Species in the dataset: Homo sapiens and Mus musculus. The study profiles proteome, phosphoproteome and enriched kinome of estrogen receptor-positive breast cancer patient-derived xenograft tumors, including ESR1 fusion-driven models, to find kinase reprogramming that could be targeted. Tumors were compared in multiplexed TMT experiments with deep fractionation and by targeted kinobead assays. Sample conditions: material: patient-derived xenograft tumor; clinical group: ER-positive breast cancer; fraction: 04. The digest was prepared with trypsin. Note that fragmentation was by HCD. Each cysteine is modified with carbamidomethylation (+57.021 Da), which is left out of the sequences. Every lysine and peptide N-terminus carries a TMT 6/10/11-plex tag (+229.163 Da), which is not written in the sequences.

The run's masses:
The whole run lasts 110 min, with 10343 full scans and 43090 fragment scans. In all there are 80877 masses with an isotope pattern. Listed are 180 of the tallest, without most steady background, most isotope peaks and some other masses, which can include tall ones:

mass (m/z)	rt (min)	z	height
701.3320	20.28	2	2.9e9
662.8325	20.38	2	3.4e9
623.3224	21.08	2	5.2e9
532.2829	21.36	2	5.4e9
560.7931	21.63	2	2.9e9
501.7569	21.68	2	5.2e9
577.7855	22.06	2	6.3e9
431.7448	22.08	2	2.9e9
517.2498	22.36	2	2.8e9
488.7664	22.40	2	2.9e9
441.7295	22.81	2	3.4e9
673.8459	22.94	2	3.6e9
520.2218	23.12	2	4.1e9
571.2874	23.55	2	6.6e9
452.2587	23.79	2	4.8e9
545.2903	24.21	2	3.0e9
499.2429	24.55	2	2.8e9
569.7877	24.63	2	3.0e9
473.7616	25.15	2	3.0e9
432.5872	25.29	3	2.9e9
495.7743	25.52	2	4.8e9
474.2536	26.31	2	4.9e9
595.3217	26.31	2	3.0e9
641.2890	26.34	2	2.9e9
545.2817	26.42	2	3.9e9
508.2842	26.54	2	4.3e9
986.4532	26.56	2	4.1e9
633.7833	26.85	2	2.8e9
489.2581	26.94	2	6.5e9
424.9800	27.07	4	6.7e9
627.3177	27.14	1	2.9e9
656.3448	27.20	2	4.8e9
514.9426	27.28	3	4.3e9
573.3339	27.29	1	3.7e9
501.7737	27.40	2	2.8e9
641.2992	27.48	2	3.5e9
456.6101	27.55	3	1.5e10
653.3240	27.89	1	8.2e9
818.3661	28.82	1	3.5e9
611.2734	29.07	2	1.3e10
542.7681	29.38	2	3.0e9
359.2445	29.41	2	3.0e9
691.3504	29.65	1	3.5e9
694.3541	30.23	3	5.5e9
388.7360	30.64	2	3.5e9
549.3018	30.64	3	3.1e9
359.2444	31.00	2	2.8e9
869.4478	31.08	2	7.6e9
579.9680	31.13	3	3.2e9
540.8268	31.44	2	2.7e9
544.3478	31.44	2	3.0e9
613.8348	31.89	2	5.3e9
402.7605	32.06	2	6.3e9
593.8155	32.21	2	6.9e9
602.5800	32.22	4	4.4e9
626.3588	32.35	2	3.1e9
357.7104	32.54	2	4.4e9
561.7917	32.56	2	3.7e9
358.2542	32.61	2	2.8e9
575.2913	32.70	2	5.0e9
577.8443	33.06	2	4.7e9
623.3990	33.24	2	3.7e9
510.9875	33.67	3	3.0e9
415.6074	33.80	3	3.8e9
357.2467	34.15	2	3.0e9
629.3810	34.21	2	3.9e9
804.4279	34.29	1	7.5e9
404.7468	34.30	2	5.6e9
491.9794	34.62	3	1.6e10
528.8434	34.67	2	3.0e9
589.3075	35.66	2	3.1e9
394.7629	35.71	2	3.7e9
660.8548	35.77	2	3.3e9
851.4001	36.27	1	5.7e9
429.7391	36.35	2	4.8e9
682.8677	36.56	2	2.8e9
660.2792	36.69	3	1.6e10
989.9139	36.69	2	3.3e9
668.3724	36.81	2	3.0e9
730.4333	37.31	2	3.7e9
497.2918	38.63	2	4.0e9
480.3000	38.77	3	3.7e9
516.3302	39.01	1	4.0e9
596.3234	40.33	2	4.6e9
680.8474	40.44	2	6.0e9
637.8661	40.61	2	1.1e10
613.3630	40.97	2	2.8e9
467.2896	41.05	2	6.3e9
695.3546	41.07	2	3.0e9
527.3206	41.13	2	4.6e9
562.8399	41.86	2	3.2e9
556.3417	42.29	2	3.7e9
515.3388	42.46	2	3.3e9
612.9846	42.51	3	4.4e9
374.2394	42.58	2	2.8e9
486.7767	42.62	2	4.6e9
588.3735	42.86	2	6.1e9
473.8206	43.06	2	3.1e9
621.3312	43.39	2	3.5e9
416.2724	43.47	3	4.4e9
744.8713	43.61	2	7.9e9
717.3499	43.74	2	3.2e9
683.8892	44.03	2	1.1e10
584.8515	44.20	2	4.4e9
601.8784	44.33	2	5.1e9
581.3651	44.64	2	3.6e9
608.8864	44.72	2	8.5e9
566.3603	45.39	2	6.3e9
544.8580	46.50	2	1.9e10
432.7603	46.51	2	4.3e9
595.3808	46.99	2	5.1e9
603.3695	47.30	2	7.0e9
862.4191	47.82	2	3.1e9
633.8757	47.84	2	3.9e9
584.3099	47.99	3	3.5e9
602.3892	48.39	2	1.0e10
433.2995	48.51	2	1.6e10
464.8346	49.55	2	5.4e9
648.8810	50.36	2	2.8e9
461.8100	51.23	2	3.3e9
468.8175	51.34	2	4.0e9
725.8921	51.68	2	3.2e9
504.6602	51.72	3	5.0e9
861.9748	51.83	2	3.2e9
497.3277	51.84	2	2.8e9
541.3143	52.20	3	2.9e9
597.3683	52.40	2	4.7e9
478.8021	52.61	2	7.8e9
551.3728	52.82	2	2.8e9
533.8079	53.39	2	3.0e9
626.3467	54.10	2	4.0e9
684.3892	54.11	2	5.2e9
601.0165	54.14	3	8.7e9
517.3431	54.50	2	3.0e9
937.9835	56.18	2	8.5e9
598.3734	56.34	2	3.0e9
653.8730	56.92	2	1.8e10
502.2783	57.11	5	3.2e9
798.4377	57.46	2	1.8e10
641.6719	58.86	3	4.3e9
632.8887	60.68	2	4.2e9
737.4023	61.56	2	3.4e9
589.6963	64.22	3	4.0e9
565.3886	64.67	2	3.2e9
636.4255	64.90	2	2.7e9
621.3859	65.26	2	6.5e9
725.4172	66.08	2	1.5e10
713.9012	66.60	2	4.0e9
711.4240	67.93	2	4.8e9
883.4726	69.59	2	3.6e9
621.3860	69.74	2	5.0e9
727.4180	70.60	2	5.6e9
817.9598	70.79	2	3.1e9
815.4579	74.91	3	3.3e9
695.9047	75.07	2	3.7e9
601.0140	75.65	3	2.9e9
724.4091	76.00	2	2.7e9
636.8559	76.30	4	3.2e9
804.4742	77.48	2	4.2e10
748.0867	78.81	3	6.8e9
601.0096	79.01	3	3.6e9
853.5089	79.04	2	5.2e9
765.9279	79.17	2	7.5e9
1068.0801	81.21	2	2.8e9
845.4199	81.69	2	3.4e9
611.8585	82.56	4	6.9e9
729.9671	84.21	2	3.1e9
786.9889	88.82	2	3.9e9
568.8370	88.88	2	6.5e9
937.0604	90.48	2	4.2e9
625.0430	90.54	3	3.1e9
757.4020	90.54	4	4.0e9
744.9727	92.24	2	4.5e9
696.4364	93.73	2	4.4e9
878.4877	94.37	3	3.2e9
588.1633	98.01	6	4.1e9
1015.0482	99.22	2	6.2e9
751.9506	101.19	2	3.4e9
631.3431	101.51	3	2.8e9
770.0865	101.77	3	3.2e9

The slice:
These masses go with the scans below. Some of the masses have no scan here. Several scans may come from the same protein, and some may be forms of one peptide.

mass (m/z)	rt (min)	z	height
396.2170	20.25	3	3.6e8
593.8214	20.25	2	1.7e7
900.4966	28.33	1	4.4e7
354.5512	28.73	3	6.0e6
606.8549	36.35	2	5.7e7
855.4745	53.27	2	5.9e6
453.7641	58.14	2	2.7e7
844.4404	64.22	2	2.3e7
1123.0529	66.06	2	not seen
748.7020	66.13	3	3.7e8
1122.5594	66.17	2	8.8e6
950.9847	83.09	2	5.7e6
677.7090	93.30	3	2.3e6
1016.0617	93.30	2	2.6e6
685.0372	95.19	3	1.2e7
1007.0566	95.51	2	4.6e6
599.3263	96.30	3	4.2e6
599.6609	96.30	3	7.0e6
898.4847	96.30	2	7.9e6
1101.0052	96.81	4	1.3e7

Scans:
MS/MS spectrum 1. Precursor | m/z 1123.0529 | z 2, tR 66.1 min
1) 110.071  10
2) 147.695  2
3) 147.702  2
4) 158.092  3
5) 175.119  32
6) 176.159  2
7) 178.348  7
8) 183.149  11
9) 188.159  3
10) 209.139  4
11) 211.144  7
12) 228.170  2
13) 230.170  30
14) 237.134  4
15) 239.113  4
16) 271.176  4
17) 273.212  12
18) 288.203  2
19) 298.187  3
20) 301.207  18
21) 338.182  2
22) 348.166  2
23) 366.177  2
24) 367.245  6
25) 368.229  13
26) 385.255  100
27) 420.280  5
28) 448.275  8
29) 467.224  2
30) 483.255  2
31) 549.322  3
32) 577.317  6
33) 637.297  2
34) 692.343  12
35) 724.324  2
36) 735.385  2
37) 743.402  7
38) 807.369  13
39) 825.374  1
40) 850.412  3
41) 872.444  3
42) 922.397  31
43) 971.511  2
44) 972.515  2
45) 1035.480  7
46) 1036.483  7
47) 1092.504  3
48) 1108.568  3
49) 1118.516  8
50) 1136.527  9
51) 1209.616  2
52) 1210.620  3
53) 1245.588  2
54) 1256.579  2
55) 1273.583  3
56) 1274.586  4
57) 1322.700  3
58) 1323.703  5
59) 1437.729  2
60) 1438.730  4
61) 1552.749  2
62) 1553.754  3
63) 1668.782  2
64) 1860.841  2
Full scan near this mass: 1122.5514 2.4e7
Sequence: AFEDDDITHVEGSVDPIR isolated at M+1
Reliability: 99%
Next best: -
Interpreted peaks: 175.119 = y1; 288.203 = y2; 385.255 = y3; 743.402 = y7; 872.444 = y8; 971.511 = y9; 1108.568 = y10; 1209.616 = y11; 1322.700 = y12; 1437.729 = y13; 1552.749 = y14; 301.207 = b1; 448.275 = b2; 577.317 = b3; 692.343 = b4; 807.369 = b5; 922.397 = b6; 1035.480 = b7; 1136.527 = b8; 1273.583 = b9; 637.297 = b9++; 158.092 = y1-NH3; 271.176 = y2-NH3; 367.245 = y3-H2O; 368.229 = y3-NH3; 483.255 = y4-NH3; 1118.516 = b8-H2O; 273.212 = a1; 420.280 = a2; 549.322 = a3; 1245.588 = a9; 183.149 = PI-CO internal; 209.139 = HV-CO internal; 211.144 = PI internal; 237.134 = HV internal; 239.113 = TH internal; 338.182 = THV internal; 348.166 = HVE-H2O internal; 366.177 = HVE internal; 467.224 = DITH internal; 110.071 = imm H; 230.170 = intact tag; 972.515 = y9 iso1; 1036.483 = b7 iso1; 1210.620 = y11 iso1; 1274.586 = b9 iso1; 1323.703 = y12 iso1; 1438.730 = y13 iso1; 1553.754 = y14 iso1

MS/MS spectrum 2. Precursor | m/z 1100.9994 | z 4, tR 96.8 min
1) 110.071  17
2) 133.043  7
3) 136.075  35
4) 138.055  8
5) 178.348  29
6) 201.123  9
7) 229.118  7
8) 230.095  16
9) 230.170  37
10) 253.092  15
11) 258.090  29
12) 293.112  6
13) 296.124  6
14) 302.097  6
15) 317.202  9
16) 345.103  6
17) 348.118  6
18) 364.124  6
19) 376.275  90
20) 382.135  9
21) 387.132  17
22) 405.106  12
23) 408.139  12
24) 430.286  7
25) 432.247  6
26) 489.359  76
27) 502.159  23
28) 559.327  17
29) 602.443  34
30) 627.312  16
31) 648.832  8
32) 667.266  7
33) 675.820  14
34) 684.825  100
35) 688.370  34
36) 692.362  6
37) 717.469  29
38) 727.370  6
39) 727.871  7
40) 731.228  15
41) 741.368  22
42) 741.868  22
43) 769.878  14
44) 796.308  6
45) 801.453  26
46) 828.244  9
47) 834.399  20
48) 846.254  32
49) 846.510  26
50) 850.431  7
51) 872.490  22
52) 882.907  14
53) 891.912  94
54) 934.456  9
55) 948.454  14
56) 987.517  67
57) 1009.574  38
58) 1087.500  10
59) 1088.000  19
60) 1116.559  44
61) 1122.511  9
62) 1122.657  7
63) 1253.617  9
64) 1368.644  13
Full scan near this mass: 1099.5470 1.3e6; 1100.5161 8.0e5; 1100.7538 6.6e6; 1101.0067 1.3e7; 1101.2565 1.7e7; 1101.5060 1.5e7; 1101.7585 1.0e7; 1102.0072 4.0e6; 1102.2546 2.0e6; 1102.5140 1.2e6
Sequence: SLEELADEHDLGEDIYDCVPCEDGGDDIYEDIIK isolated at M+1
Reliability: 99%
Next best: -
Interpreted peaks: 376.275 = y1; 489.359 = y2; 602.443 = y3; 717.469 = y4; 846.510 = y5; 1009.574 = y6; 1122.657 = y7; 317.202 = b1; 430.286 = b2; 559.327 = b3; 688.370 = b4; 801.453 = b5; 872.490 = b6; 987.517 = b7; 1116.559 = b8; 1253.617 = b9; 627.312 = b9++; 1368.644 = b10; 684.825 = b10++; 741.368 = b11++; 769.878 = b12++; 834.399 = b13++; 891.912 = b14++; 948.454 = b15++; 1087.500 = b17++; 675.820 = b10-H2O++; 882.907 = b14-H2O++; 201.123 = DL-CO internal; 229.118 = DL internal; 230.095 = PC-CO internal; 253.092 = HD internal; 258.090 = PC internal; 293.112 = YE internal; 302.097 = GED internal; 345.103 = DGGD internal; 364.124 = DEH-H2O internal; 382.135 = DEH internal; 387.132 = PCE internal; 405.106 = CED internal; 408.139 = YED internal; 502.159 = PCED internal; 110.071 = imm H; 133.043 = imm C(cam); 136.075 = imm Y; 230.170 = intact tag; 741.868 = b11++ iso1; 1088.000 = b17++ iso1

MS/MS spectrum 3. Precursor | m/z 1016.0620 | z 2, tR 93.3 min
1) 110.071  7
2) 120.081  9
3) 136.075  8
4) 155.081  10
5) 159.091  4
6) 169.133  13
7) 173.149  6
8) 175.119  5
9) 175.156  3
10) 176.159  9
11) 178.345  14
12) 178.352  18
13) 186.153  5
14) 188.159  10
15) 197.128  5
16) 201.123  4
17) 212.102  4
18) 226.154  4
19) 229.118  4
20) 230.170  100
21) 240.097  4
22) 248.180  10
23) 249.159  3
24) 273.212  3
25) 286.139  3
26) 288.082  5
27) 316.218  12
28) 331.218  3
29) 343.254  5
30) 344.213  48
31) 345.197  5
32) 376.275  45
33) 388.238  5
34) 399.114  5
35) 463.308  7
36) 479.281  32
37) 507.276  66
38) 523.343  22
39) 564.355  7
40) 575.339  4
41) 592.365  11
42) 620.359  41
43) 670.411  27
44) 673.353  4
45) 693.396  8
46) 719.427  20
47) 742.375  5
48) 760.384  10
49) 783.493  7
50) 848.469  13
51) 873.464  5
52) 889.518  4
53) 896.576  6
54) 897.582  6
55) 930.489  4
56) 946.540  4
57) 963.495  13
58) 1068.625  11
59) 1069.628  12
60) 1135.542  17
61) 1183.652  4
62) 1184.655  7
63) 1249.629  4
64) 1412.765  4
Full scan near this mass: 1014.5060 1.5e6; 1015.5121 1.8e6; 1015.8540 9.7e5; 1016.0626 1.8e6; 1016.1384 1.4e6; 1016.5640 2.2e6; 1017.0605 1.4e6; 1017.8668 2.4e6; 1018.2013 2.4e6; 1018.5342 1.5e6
Sequence: NYIVEDGDIIFFK
Reliability: 99%
Next best: -
Interpreted peaks: 376.275 = y1; 523.343 = y2; 670.411 = y3; 783.493 = y4; 896.576 = y5; 1068.625 = y7; 1183.652 = y8; 344.213 = b1; 507.276 = b2; 620.359 = b3; 719.427 = b4; 848.469 = b5; 963.495 = b6; 1135.542 = b8; 316.218 = a1; 479.281 = a2; 592.365 = a3; 201.123 = VE-CO internal; 229.118 = VE internal; 286.139 = GDI internal; 288.082 = DGD internal; 120.081 = imm F; 136.075 = imm Y; 230.170 = intact tag; 897.582 = y5 iso1; 1069.628 = y7 iso1

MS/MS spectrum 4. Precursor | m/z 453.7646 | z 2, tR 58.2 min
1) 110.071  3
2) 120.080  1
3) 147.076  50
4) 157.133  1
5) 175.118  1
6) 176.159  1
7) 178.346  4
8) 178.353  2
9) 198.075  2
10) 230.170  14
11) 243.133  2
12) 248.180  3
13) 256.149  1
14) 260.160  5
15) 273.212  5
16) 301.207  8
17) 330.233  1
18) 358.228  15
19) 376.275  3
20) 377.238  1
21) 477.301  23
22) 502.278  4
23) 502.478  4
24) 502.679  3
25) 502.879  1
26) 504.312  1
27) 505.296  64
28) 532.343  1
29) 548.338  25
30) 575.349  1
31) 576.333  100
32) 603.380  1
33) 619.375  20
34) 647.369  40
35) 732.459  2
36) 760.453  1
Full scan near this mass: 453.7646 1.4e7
Sequence: AGFAALQ
Reliability: 99%
Next best: -
Interpreted peaks: 147.076 = y1; 260.160 = y2; 301.207 = b1; 358.228 = b2; 505.296 = b3; 576.333 = b4; 647.369 = b5; 760.453 = b6; 243.133 = y2-NH3; 273.212 = a1; 330.233 = a2; 477.301 = a3; 548.338 = a4; 619.375 = a5; 732.459 = a6; 120.080 = imm F; 230.170 = intact tag

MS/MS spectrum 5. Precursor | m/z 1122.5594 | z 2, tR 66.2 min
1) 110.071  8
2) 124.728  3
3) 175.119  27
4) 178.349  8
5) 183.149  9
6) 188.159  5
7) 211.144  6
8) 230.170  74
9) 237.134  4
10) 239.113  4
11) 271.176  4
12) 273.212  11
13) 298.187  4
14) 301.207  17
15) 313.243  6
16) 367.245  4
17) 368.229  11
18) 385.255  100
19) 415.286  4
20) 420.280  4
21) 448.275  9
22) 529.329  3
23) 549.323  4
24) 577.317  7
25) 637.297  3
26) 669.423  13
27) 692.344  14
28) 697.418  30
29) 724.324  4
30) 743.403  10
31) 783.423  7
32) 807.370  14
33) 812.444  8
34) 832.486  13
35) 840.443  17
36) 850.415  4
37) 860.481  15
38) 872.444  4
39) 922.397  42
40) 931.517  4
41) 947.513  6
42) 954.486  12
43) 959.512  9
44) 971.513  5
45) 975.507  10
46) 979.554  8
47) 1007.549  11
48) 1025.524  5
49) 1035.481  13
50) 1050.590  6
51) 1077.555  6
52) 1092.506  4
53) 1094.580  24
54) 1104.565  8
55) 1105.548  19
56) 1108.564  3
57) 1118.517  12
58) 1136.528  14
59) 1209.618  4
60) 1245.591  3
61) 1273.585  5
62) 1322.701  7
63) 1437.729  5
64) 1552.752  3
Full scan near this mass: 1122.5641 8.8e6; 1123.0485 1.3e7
Sequence: AFEDDDITHVEGSVDPIR
Reliability: 90%
Next best: -
Interpreted peaks: 175.119 = y1; 385.255 = y3; 743.403 = y7; 872.444 = y8; 971.513 = y9; 1108.564 = y10; 1209.618 = y11; 1322.701 = y12; 1437.729 = y13; 1552.752 = y14; 301.207 = b1; 448.275 = b2; 577.317 = b3; 692.344 = b4; 807.370 = b5; 922.397 = b6; 1035.481 = b7; 1136.528 = b8; 1273.585 = b9; 637.297 = b9++; 271.176 = y2-NH3; 367.245 = y3-H2O; 368.229 = y3-NH3; 954.486 = y9-NH3; 1118.517 = b8-H2O; 273.212 = a1; 420.280 = a2; 549.323 = a3; 1245.591 = a9; 183.149 = PI-CO internal; 211.144 = PI internal; 237.134 = HV internal; 239.113 = TH internal; 110.071 = imm H; 230.170 = intact tag

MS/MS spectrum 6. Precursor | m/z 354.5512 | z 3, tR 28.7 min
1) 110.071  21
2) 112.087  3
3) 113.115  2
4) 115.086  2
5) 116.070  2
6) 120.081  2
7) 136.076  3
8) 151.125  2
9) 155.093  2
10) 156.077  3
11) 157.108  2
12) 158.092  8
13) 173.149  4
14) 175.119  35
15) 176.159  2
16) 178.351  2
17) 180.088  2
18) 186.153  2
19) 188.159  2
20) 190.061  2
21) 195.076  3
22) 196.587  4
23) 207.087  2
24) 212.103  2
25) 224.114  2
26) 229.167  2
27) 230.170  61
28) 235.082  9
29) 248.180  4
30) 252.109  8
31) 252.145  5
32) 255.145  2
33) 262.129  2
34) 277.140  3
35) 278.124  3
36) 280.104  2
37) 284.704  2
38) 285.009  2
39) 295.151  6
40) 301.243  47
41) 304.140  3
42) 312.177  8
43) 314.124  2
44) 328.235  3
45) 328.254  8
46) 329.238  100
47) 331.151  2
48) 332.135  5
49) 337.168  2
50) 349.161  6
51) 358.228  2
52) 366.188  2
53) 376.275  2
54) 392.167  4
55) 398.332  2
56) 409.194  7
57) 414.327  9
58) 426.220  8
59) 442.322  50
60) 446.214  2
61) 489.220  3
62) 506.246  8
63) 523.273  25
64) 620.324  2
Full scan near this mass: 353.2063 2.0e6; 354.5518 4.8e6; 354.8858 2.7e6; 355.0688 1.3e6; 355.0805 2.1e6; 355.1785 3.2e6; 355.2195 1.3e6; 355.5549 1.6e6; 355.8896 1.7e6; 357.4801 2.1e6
Sequence: VLPPNHR
Reliability: 95%
Next best: -
Interpreted peaks: 175.119 = y1; 312.177 = y2; 426.220 = y3; 523.273 = y4; 620.324 = y5; 329.238 = b1; 442.322 = b2; 157.108 = y1-H2O; 158.092 = y1-NH3; 295.151 = y2-NH3; 409.194 = y3-NH3; 506.246 = y4-NH3; 301.243 = a1; 414.327 = a2; 212.103 = PN internal; 224.114 = NH-CO internal; 252.109 = NH internal; 349.161 = PNH internal; 446.214 = PPNH internal; 110.071 = imm H; 112.087 = imm R-NH3; 230.170 = intact tag

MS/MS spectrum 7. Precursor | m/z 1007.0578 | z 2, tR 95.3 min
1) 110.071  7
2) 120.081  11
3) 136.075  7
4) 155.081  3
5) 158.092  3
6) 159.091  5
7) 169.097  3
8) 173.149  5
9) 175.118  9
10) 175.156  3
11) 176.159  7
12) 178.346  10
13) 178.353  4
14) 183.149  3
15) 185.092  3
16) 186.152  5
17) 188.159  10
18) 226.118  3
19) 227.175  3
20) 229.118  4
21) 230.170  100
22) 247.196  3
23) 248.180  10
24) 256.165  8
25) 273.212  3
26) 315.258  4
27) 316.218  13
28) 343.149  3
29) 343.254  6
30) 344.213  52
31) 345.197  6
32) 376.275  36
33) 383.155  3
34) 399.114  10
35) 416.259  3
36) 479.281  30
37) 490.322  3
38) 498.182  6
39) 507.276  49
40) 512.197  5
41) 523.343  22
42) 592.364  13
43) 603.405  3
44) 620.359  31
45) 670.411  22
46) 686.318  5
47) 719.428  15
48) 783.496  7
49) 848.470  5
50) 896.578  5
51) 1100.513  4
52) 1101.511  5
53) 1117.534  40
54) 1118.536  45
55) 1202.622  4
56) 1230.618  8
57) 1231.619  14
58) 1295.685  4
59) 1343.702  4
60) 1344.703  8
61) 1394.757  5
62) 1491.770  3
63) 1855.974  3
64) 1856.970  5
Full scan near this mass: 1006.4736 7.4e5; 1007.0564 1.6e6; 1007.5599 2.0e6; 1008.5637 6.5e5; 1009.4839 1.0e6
Sequence: NYIVED[Dehydrated]GDIIFFK
Reliability: 45%
Next best: NYIVEDGD[Dehydrated]IIFFK - 45%
Interpreted peaks for the leading candidate: 376.275 = y1; 523.343 = y2; 670.411 = y3; 783.496 = y4; 896.578 = y5; 344.213 = b1; 507.276 = b2; 620.359 = b3; 719.428 = b4; 848.470 = b5; 1117.534 = b8; 1230.618 = b9; 1343.702 = b10; 1100.513 = b8-NH3; 316.218 = a1; 479.281 = a2; 592.364 = a3; 1202.622 = a9; 227.175 = II internal; 229.118 = VE internal; 383.155 = VED[Dehydrated]G internal; 399.114 = ED[Dehydrated]GD internal; 120.081 = imm F; 136.075 = imm Y; 230.170 = intact tag; 1101.511 = b8-NH3 iso1; 1118.536 = b8 iso1

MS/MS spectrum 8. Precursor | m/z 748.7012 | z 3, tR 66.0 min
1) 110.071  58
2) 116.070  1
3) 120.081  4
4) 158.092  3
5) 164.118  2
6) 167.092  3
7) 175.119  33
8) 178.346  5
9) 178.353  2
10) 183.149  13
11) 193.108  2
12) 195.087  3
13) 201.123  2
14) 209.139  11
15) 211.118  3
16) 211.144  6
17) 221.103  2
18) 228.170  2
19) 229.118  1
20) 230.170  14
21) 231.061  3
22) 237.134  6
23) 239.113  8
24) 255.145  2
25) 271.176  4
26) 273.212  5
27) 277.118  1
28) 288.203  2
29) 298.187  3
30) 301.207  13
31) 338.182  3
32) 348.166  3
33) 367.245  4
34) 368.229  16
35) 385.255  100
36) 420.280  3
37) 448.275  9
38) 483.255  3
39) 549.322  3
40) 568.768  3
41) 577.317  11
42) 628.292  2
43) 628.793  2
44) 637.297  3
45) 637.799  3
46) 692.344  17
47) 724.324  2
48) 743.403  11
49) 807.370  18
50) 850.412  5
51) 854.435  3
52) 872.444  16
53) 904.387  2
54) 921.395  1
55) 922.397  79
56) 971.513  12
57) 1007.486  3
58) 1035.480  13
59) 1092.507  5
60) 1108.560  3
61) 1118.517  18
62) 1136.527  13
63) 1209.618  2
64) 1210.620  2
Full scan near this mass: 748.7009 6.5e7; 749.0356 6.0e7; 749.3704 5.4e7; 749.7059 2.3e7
Same neutral mass as scan 5, at another charge and at about the same time. The peaks in common include that scan's b8, b9++, y1, y3, y7, y8, y9 and y11.
Sequence: AFEDDDITHVEGSVDPIR
Reliability: 99%
Next best: -
Interpreted peaks: 175.119 = y1; 288.203 = y2; 385.255 = y3; 743.403 = y7; 872.444 = y8; 971.513 = y9; 1209.618 = y11; 301.207 = b1; 448.275 = b2; 577.317 = b3; 692.344 = b4; 807.370 = b5; 922.397 = b6; 1035.480 = b7; 1136.527 = b8; 637.297 = b9++; 158.092 = y1-NH3; 271.176 = y2-NH3; 367.245 = y3-H2O; 368.229 = y3-NH3; 483.255 = y4-NH3; 854.435 = y8-H2O; 904.387 = b6-H2O; 1118.517 = b8-H2O; 628.292 = b9-H2O++; 273.212 = a1; 420.280 = a2; 549.322 = a3; 1007.486 = a7; 183.149 = PI-CO internal; 201.123 = DI-CO internal; 209.139 = HV-CO internal; 211.118 = TH-CO internal; 211.144 = PI internal; 221.103 = TH-H2O internal; 229.118 = DI internal; 231.061 = DD internal; 237.134 = HV internal; 239.113 = TH internal; 277.118 = FE internal; 338.182 = THV internal; 110.071 = imm H; 120.081 = imm F; 230.170 = intact tag; 628.793 = b9-H2O++ iso1; 637.799 = b9++ iso1; 1210.620 = y11 iso1

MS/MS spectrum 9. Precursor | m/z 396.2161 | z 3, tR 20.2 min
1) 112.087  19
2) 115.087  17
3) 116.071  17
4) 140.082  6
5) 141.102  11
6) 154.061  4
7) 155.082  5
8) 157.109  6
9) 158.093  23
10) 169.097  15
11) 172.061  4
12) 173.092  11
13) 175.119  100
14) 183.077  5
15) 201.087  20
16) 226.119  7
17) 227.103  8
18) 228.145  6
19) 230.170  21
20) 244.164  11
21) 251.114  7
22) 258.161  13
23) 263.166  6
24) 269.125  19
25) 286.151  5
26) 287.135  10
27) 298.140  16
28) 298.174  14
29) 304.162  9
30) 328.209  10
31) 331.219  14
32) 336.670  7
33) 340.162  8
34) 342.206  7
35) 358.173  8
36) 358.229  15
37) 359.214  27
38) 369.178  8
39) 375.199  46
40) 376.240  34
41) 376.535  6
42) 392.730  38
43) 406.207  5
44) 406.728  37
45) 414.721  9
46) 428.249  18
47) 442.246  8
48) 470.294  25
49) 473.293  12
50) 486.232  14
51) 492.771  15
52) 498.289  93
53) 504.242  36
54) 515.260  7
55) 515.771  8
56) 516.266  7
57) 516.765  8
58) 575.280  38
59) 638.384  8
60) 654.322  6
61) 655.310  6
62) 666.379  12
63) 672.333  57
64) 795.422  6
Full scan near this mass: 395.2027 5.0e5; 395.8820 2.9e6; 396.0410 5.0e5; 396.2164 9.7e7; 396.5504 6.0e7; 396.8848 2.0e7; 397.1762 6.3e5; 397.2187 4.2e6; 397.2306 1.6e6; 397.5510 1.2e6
Sequence: ERPAEAER
Reliability: 99%
Next best: -
Interpreted peaks: 175.119 = y1; 304.162 = y2; 375.199 = y3; 504.242 = y4; 575.280 = y5; 672.333 = y6; 336.670 = y6++; 414.721 = y7++; 359.214 = b1; 258.161 = b2++; 342.206 = b4++; 406.728 = b5++; 442.246 = b6++; 157.109 = y1-H2O; 158.093 = y1-NH3; 286.151 = y2-H2O; 287.135 = y2-NH3; 358.173 = y3-NH3; 486.232 = y4-H2O; 654.322 = y6-H2O; 655.310 = y6-NH3; 406.207 = y7-NH3++; 498.289 = b2-NH3; 298.174 = b3-NH3++; 666.379 = b4-NH3; 795.422 = b5-NH3; 331.219 = a1; 141.102 = PA-CO internal; 169.097 = PA internal; 173.092 = AE-CO internal; 183.077 = AE-H2O internal; 201.087 = AE internal; 298.140 = PAE internal; 369.178 = PAEA internal; 112.087 = imm R-NH3; 230.170 = intact tag

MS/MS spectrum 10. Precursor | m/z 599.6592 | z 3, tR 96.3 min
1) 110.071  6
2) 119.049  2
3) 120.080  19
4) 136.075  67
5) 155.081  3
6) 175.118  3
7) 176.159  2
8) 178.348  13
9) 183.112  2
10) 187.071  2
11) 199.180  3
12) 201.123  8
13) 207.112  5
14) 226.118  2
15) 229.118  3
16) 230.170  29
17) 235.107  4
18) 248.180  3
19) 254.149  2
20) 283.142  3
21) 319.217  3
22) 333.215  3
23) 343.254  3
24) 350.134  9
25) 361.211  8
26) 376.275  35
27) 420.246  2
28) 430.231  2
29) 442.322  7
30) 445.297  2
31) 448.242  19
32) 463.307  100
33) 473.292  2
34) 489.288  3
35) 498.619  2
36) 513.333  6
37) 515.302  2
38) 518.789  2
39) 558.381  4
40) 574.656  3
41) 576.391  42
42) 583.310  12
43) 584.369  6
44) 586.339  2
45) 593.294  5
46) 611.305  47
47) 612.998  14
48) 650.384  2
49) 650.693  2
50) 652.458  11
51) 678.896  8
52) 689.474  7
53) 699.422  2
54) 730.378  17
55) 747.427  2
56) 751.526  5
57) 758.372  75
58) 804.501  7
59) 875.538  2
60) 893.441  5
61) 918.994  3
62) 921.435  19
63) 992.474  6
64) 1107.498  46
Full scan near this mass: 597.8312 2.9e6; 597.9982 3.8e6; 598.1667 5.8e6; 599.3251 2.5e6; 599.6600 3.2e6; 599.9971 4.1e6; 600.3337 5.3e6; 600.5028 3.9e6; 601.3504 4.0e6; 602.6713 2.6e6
Sequence: MSYFYADLLSK isolated at M+1
Reliability: 99%
Next best: -
Interpreted peaks: 376.275 = y1; 463.307 = y2; 576.391 = y3; 689.474 = y4; 804.501 = y5; 875.538 = y6; 361.211 = b1; 448.242 = b2; 611.305 = b3; 758.372 = b4; 921.435 = b5; 992.474 = b6; 1107.498 = b7; 445.297 = y2-H2O; 558.381 = y3-H2O; 430.231 = b2-H2O; 593.294 = b3-H2O; 333.215 = a1; 420.246 = a2; 583.310 = a3; 730.378 = a4; 893.441 = a5; 183.112 = LS-H2O internal; 187.071 = AD internal; 201.123 = LS internal; 207.112 = YA-CO internal; 229.118 = DL internal; 235.107 = YA internal; 350.134 = YAD internal; 120.080 = imm F; 136.075 = imm Y; 230.170 = intact tag

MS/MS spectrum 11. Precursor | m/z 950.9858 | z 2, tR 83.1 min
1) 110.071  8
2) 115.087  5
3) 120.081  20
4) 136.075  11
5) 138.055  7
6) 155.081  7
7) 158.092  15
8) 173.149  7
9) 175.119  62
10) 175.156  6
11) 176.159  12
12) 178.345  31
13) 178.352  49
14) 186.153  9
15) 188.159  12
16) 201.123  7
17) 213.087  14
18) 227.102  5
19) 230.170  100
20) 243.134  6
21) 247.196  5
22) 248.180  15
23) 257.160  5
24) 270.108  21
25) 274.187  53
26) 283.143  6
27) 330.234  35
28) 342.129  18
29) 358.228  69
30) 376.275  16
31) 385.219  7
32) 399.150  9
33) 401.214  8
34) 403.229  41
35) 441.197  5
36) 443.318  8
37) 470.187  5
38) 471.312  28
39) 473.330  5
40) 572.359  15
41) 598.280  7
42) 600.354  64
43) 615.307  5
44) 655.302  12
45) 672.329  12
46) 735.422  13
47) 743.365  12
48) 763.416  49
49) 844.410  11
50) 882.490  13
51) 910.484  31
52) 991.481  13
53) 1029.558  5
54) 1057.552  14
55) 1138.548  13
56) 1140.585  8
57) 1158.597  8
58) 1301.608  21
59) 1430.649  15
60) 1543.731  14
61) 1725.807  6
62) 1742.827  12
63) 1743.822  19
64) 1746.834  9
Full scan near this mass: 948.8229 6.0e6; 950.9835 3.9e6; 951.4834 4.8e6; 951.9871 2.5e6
Sequence: QLEYFFTAGPDEVR
Reliability: 99%
Next best: -
Interpreted peaks: 175.119 = y1; 274.187 = y2; 403.229 = y3; 615.307 = y5; 672.329 = y6; 743.365 = y7; 844.410 = y8; 991.481 = y9; 1138.548 = y10; 1301.608 = y11; 1430.649 = y12; 1543.731 = y13; 358.228 = b1; 471.312 = b2; 600.354 = b3; 763.416 = b4; 910.484 = b5; 1057.552 = b6; 1158.597 = b7; 158.092 = y1-NH3; 257.160 = y2-NH3; 385.219 = y3-H2O; 598.280 = y5-NH3; 655.302 = y6-NH3; 1140.585 = b7-H2O; 330.234 = a1; 443.318 = a2; 572.359 = a3; 735.422 = a4; 882.490 = a5; 1029.558 = a6; 155.081 = GP internal; 213.087 = PD internal; 243.134 = LE internal; 270.108 = GPD internal; 342.129 = PDE internal; 399.150 = GPDE internal; 441.197 = PDEV internal; 120.081 = imm F; 136.075 = imm Y; 230.170 = intact tag

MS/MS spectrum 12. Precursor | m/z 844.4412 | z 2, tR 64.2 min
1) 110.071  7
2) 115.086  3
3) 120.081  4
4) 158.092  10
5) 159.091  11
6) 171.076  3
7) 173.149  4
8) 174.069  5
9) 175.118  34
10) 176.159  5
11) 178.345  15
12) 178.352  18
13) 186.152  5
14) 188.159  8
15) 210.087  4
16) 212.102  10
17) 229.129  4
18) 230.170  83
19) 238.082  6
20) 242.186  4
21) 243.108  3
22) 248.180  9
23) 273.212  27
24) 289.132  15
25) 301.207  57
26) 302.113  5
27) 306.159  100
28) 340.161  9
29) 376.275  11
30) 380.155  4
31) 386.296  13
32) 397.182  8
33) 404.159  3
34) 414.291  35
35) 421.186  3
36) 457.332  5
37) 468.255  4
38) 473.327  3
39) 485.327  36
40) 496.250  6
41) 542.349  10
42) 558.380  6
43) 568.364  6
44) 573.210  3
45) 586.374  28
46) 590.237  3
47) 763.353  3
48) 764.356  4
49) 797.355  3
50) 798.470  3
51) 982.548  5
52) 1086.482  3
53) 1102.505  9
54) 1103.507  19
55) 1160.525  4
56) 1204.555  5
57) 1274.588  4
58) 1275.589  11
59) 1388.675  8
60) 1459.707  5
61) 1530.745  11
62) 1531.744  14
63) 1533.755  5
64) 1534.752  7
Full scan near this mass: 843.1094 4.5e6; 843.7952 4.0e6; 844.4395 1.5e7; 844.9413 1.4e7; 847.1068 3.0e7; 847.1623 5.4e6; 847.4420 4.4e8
Sequence: AIATPNQGVWDMR
Reliability: 99%
Next best: -
Interpreted peaks: 175.118 = y1; 306.159 = y2; 421.186 = y3; 763.353 = y6; 1102.505 = y9; 1274.588 = y11; 301.207 = b1; 414.291 = b2; 485.327 = b3; 586.374 = b4; 982.548 = b8; 158.092 = y1-NH3; 289.132 = y2-NH3; 404.159 = y3-NH3; 590.237 = y4-NH3; 568.364 = b4-H2O; 273.212 = a1; 386.296 = a2; 457.332 = a3; 558.380 = a4; 212.102 = PN internal; 243.108 = NQ internal; 302.113 = WD internal; 340.161 = PNQ internal; 397.182 = PNQG internal; 496.250 = PNQGV internal; 159.091 = imm W; 230.170 = intact tag

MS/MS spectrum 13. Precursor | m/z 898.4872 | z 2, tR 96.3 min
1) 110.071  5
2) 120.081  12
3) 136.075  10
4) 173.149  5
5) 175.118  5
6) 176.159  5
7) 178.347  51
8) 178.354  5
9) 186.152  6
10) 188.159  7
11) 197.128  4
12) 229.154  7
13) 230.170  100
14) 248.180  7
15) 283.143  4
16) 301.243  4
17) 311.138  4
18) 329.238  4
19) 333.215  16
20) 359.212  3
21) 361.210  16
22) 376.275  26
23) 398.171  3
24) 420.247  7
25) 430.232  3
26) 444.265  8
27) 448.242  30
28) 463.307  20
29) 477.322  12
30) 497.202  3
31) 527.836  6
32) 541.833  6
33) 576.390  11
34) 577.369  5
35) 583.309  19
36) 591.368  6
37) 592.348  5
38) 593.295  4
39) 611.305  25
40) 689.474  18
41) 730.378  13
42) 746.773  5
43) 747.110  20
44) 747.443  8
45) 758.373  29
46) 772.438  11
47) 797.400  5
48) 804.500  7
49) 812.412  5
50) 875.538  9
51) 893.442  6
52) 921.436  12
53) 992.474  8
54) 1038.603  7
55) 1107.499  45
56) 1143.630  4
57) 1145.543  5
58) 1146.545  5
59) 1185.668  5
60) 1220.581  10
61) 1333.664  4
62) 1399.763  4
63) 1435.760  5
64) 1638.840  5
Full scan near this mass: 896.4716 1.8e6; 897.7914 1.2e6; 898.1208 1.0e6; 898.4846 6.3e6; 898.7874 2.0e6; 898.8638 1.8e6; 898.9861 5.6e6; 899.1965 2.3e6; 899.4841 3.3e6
Sequence: MSYFYADLLSK
Reliability: 99%
Next best: -
Interpreted peaks: 376.275 = y1; 463.307 = y2; 576.390 = y3; 689.474 = y4; 804.500 = y5; 875.538 = y6; 1038.603 = y7; 1185.668 = y8; 1435.760 = y10; 361.210 = b1; 448.242 = b2; 611.305 = b3; 758.373 = b4; 921.436 = b5; 992.474 = b6; 1107.499 = b7; 1220.581 = b8; 1333.664 = b9; 430.232 = b2-H2O; 593.295 = b3-H2O; 333.215 = a1; 420.247 = a2; 583.309 = a3; 730.378 = a4; 893.442 = a5; 283.143 = YF-CO internal; 311.138 = YF internal; 398.171 = SYF internal; 497.202 = FYAD internal; 120.081 = imm F; 136.075 = imm Y; 230.170 = intact tag

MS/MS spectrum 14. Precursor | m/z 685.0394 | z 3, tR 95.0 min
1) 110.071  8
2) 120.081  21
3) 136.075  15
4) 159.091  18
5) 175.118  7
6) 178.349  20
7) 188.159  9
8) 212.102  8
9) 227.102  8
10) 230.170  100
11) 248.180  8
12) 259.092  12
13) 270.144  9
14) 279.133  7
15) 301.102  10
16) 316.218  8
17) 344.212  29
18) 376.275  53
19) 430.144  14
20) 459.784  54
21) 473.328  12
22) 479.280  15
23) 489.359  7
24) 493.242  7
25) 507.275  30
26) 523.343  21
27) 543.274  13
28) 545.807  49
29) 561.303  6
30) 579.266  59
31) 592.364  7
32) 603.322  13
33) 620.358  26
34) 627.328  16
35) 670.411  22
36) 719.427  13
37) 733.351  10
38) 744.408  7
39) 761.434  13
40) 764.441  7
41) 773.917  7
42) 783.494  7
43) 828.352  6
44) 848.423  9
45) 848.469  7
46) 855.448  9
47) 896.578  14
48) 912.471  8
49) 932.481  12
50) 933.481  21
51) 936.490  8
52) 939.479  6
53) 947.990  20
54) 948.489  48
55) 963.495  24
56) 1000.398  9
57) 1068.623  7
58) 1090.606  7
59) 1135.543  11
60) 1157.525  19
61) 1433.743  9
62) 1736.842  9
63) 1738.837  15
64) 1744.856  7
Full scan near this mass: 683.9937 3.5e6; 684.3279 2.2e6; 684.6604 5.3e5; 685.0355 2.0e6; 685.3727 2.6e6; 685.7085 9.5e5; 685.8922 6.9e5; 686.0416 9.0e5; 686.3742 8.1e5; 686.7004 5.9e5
Against scan 3, this peptide measures about 21.99 Da heavier. The peaks in common include scan 3's b4, b5, b6, y1, y2, y3, y4 and y5. Moved by the same mass: scan 3's b8 to 1157.525, y7 to 1090.606.
Sequence: NYIVEDGDIIFFK with a sodium ion in place of a proton (+21.982 Da); the site is not settled
Reliability: 90%
Next best: -
Interpreted peaks: 376.275 = y1; 523.343 = y2; 670.411 = y3; 783.494 = y4; 896.578 = y5; 1090.606 = y7; 545.807 = y7++; 603.322 = y8++; 1433.743 = y10; 773.917 = y11++; 855.448 = y12++; 344.212 = b1; 507.275 = b2; 620.358 = b3; 719.427 = b4; 848.469 = b5; 963.495 = b6; 1157.525 = b8; 316.218 = a1; 479.280 = a2; 592.364 = a3; 120.081 = imm F; 136.075 = imm Y; 230.170 = intact tag

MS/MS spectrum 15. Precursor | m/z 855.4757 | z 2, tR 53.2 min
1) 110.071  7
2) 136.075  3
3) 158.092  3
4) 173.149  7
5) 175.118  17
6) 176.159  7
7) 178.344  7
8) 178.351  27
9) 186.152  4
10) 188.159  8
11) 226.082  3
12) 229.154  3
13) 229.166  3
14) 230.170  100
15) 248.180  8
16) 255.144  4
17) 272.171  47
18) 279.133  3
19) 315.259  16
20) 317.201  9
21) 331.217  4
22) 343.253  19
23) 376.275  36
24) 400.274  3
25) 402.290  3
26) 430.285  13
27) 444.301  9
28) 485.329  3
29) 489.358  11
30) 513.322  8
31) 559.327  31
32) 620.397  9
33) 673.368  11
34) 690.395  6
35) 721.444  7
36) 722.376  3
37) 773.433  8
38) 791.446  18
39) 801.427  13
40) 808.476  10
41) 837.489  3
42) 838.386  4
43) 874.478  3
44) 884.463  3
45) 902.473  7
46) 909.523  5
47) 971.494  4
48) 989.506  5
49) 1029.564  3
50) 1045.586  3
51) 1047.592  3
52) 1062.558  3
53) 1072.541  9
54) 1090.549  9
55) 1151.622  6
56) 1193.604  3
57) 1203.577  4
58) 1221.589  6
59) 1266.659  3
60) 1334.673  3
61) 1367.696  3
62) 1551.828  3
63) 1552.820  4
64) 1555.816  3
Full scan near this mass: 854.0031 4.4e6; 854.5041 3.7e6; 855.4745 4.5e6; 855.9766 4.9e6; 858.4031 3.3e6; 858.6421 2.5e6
Sequence: LTDNQTSTMIK
Reliability: 99%
Next best: -
Interpreted peaks: 376.275 = y1; 489.358 = y2; 620.397 = y3; 721.444 = y4; 808.476 = y5; 909.523 = y6; 1151.622 = y8; 1266.659 = y9; 1367.696 = y10; 343.253 = b1; 444.301 = b2; 559.327 = b3; 673.368 = b4; 801.427 = b5; 902.473 = b6; 989.506 = b7; 1090.549 = b8; 1221.589 = b9; 1334.673 = b10; 791.446 = y5-NH3; 884.463 = b6-H2O; 971.494 = b7-H2O; 1072.541 = b8-H2O; 1203.577 = b9-H2O; 315.259 = a1; 773.433 = a5; 874.478 = a6; 1062.558 = a8; 1193.604 = a9; 230.170 = intact tag

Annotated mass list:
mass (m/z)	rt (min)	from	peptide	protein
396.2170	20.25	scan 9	ERPAEAER	VAV2
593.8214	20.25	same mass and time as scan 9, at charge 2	ERPAEAER	VAV2
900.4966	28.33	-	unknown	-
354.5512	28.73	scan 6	VLPPNHR	VAV2 (or a close relative)
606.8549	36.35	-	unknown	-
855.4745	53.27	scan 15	LTDNQTSTMIK	AGO1 (or a close relative)
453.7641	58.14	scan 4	AGFAALQ	OLA1
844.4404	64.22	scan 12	AIATPNQGVWDMR	AGO1
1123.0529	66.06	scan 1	AFEDDDITHVEGSVDPIR isolated at M+1	OLA1
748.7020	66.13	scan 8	AFEDDDITHVEGSVDPIR	OLA1
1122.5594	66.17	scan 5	AFEDDDITHVEGSVDPIR	OLA1
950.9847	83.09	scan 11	QLEYFFTAGPDEVR	OLA1
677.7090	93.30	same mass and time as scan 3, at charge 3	NYIVEDGDIIFFK	OLA1
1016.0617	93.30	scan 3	NYIVEDGDIIFFK	OLA1
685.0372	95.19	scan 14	NYIVEDGDIIFFK with a sodium ion in place of a proton (+21.982 Da); the site is not settled	OLA1
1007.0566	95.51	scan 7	NYIVED[Dehydrated]GDIIFFK (site uncertain)	OLA1
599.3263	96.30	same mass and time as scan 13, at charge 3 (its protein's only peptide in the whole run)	MSYFYADLLSK	TTC39A (rests on one peptide)
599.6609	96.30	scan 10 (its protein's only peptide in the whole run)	MSYFYADLLSK isolated at M+1	TTC39A (rests on one peptide)
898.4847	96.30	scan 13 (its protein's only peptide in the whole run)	MSYFYADLLSK	TTC39A (rests on one peptide)
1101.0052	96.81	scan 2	SLEELADEHDLGEDIYDCVPCEDGGDDIYEDIIK isolated at M+1	VAV2

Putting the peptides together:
- Scans 1, 3, 4, 5, 7, 8, 11 and 14: 4 peptides of Obg-like ATPase 1 (OLA1, Q9NTK5, Homo sapiens). These scans cover residues 126-143, 298-317 and 374-386 of its 396 residues.
- Scans 2, 6 and 9: 3 peptides of Guanine nucleotide exchange factor VAV2 (VAV2, P52735, Homo sapiens). These scans cover residues 16-22, 144-177 and 699-706 of its 878 residues. 1 of the peptides could also come from a close relative.
- Scans 12 and 15: 2 peptides of Protein argonaute-1 (AGO1, Q9UL18, Homo sapiens). These scans cover residues 354-364 and 424-436 of its 857 residues. 1 of the peptides could also come from a close relative.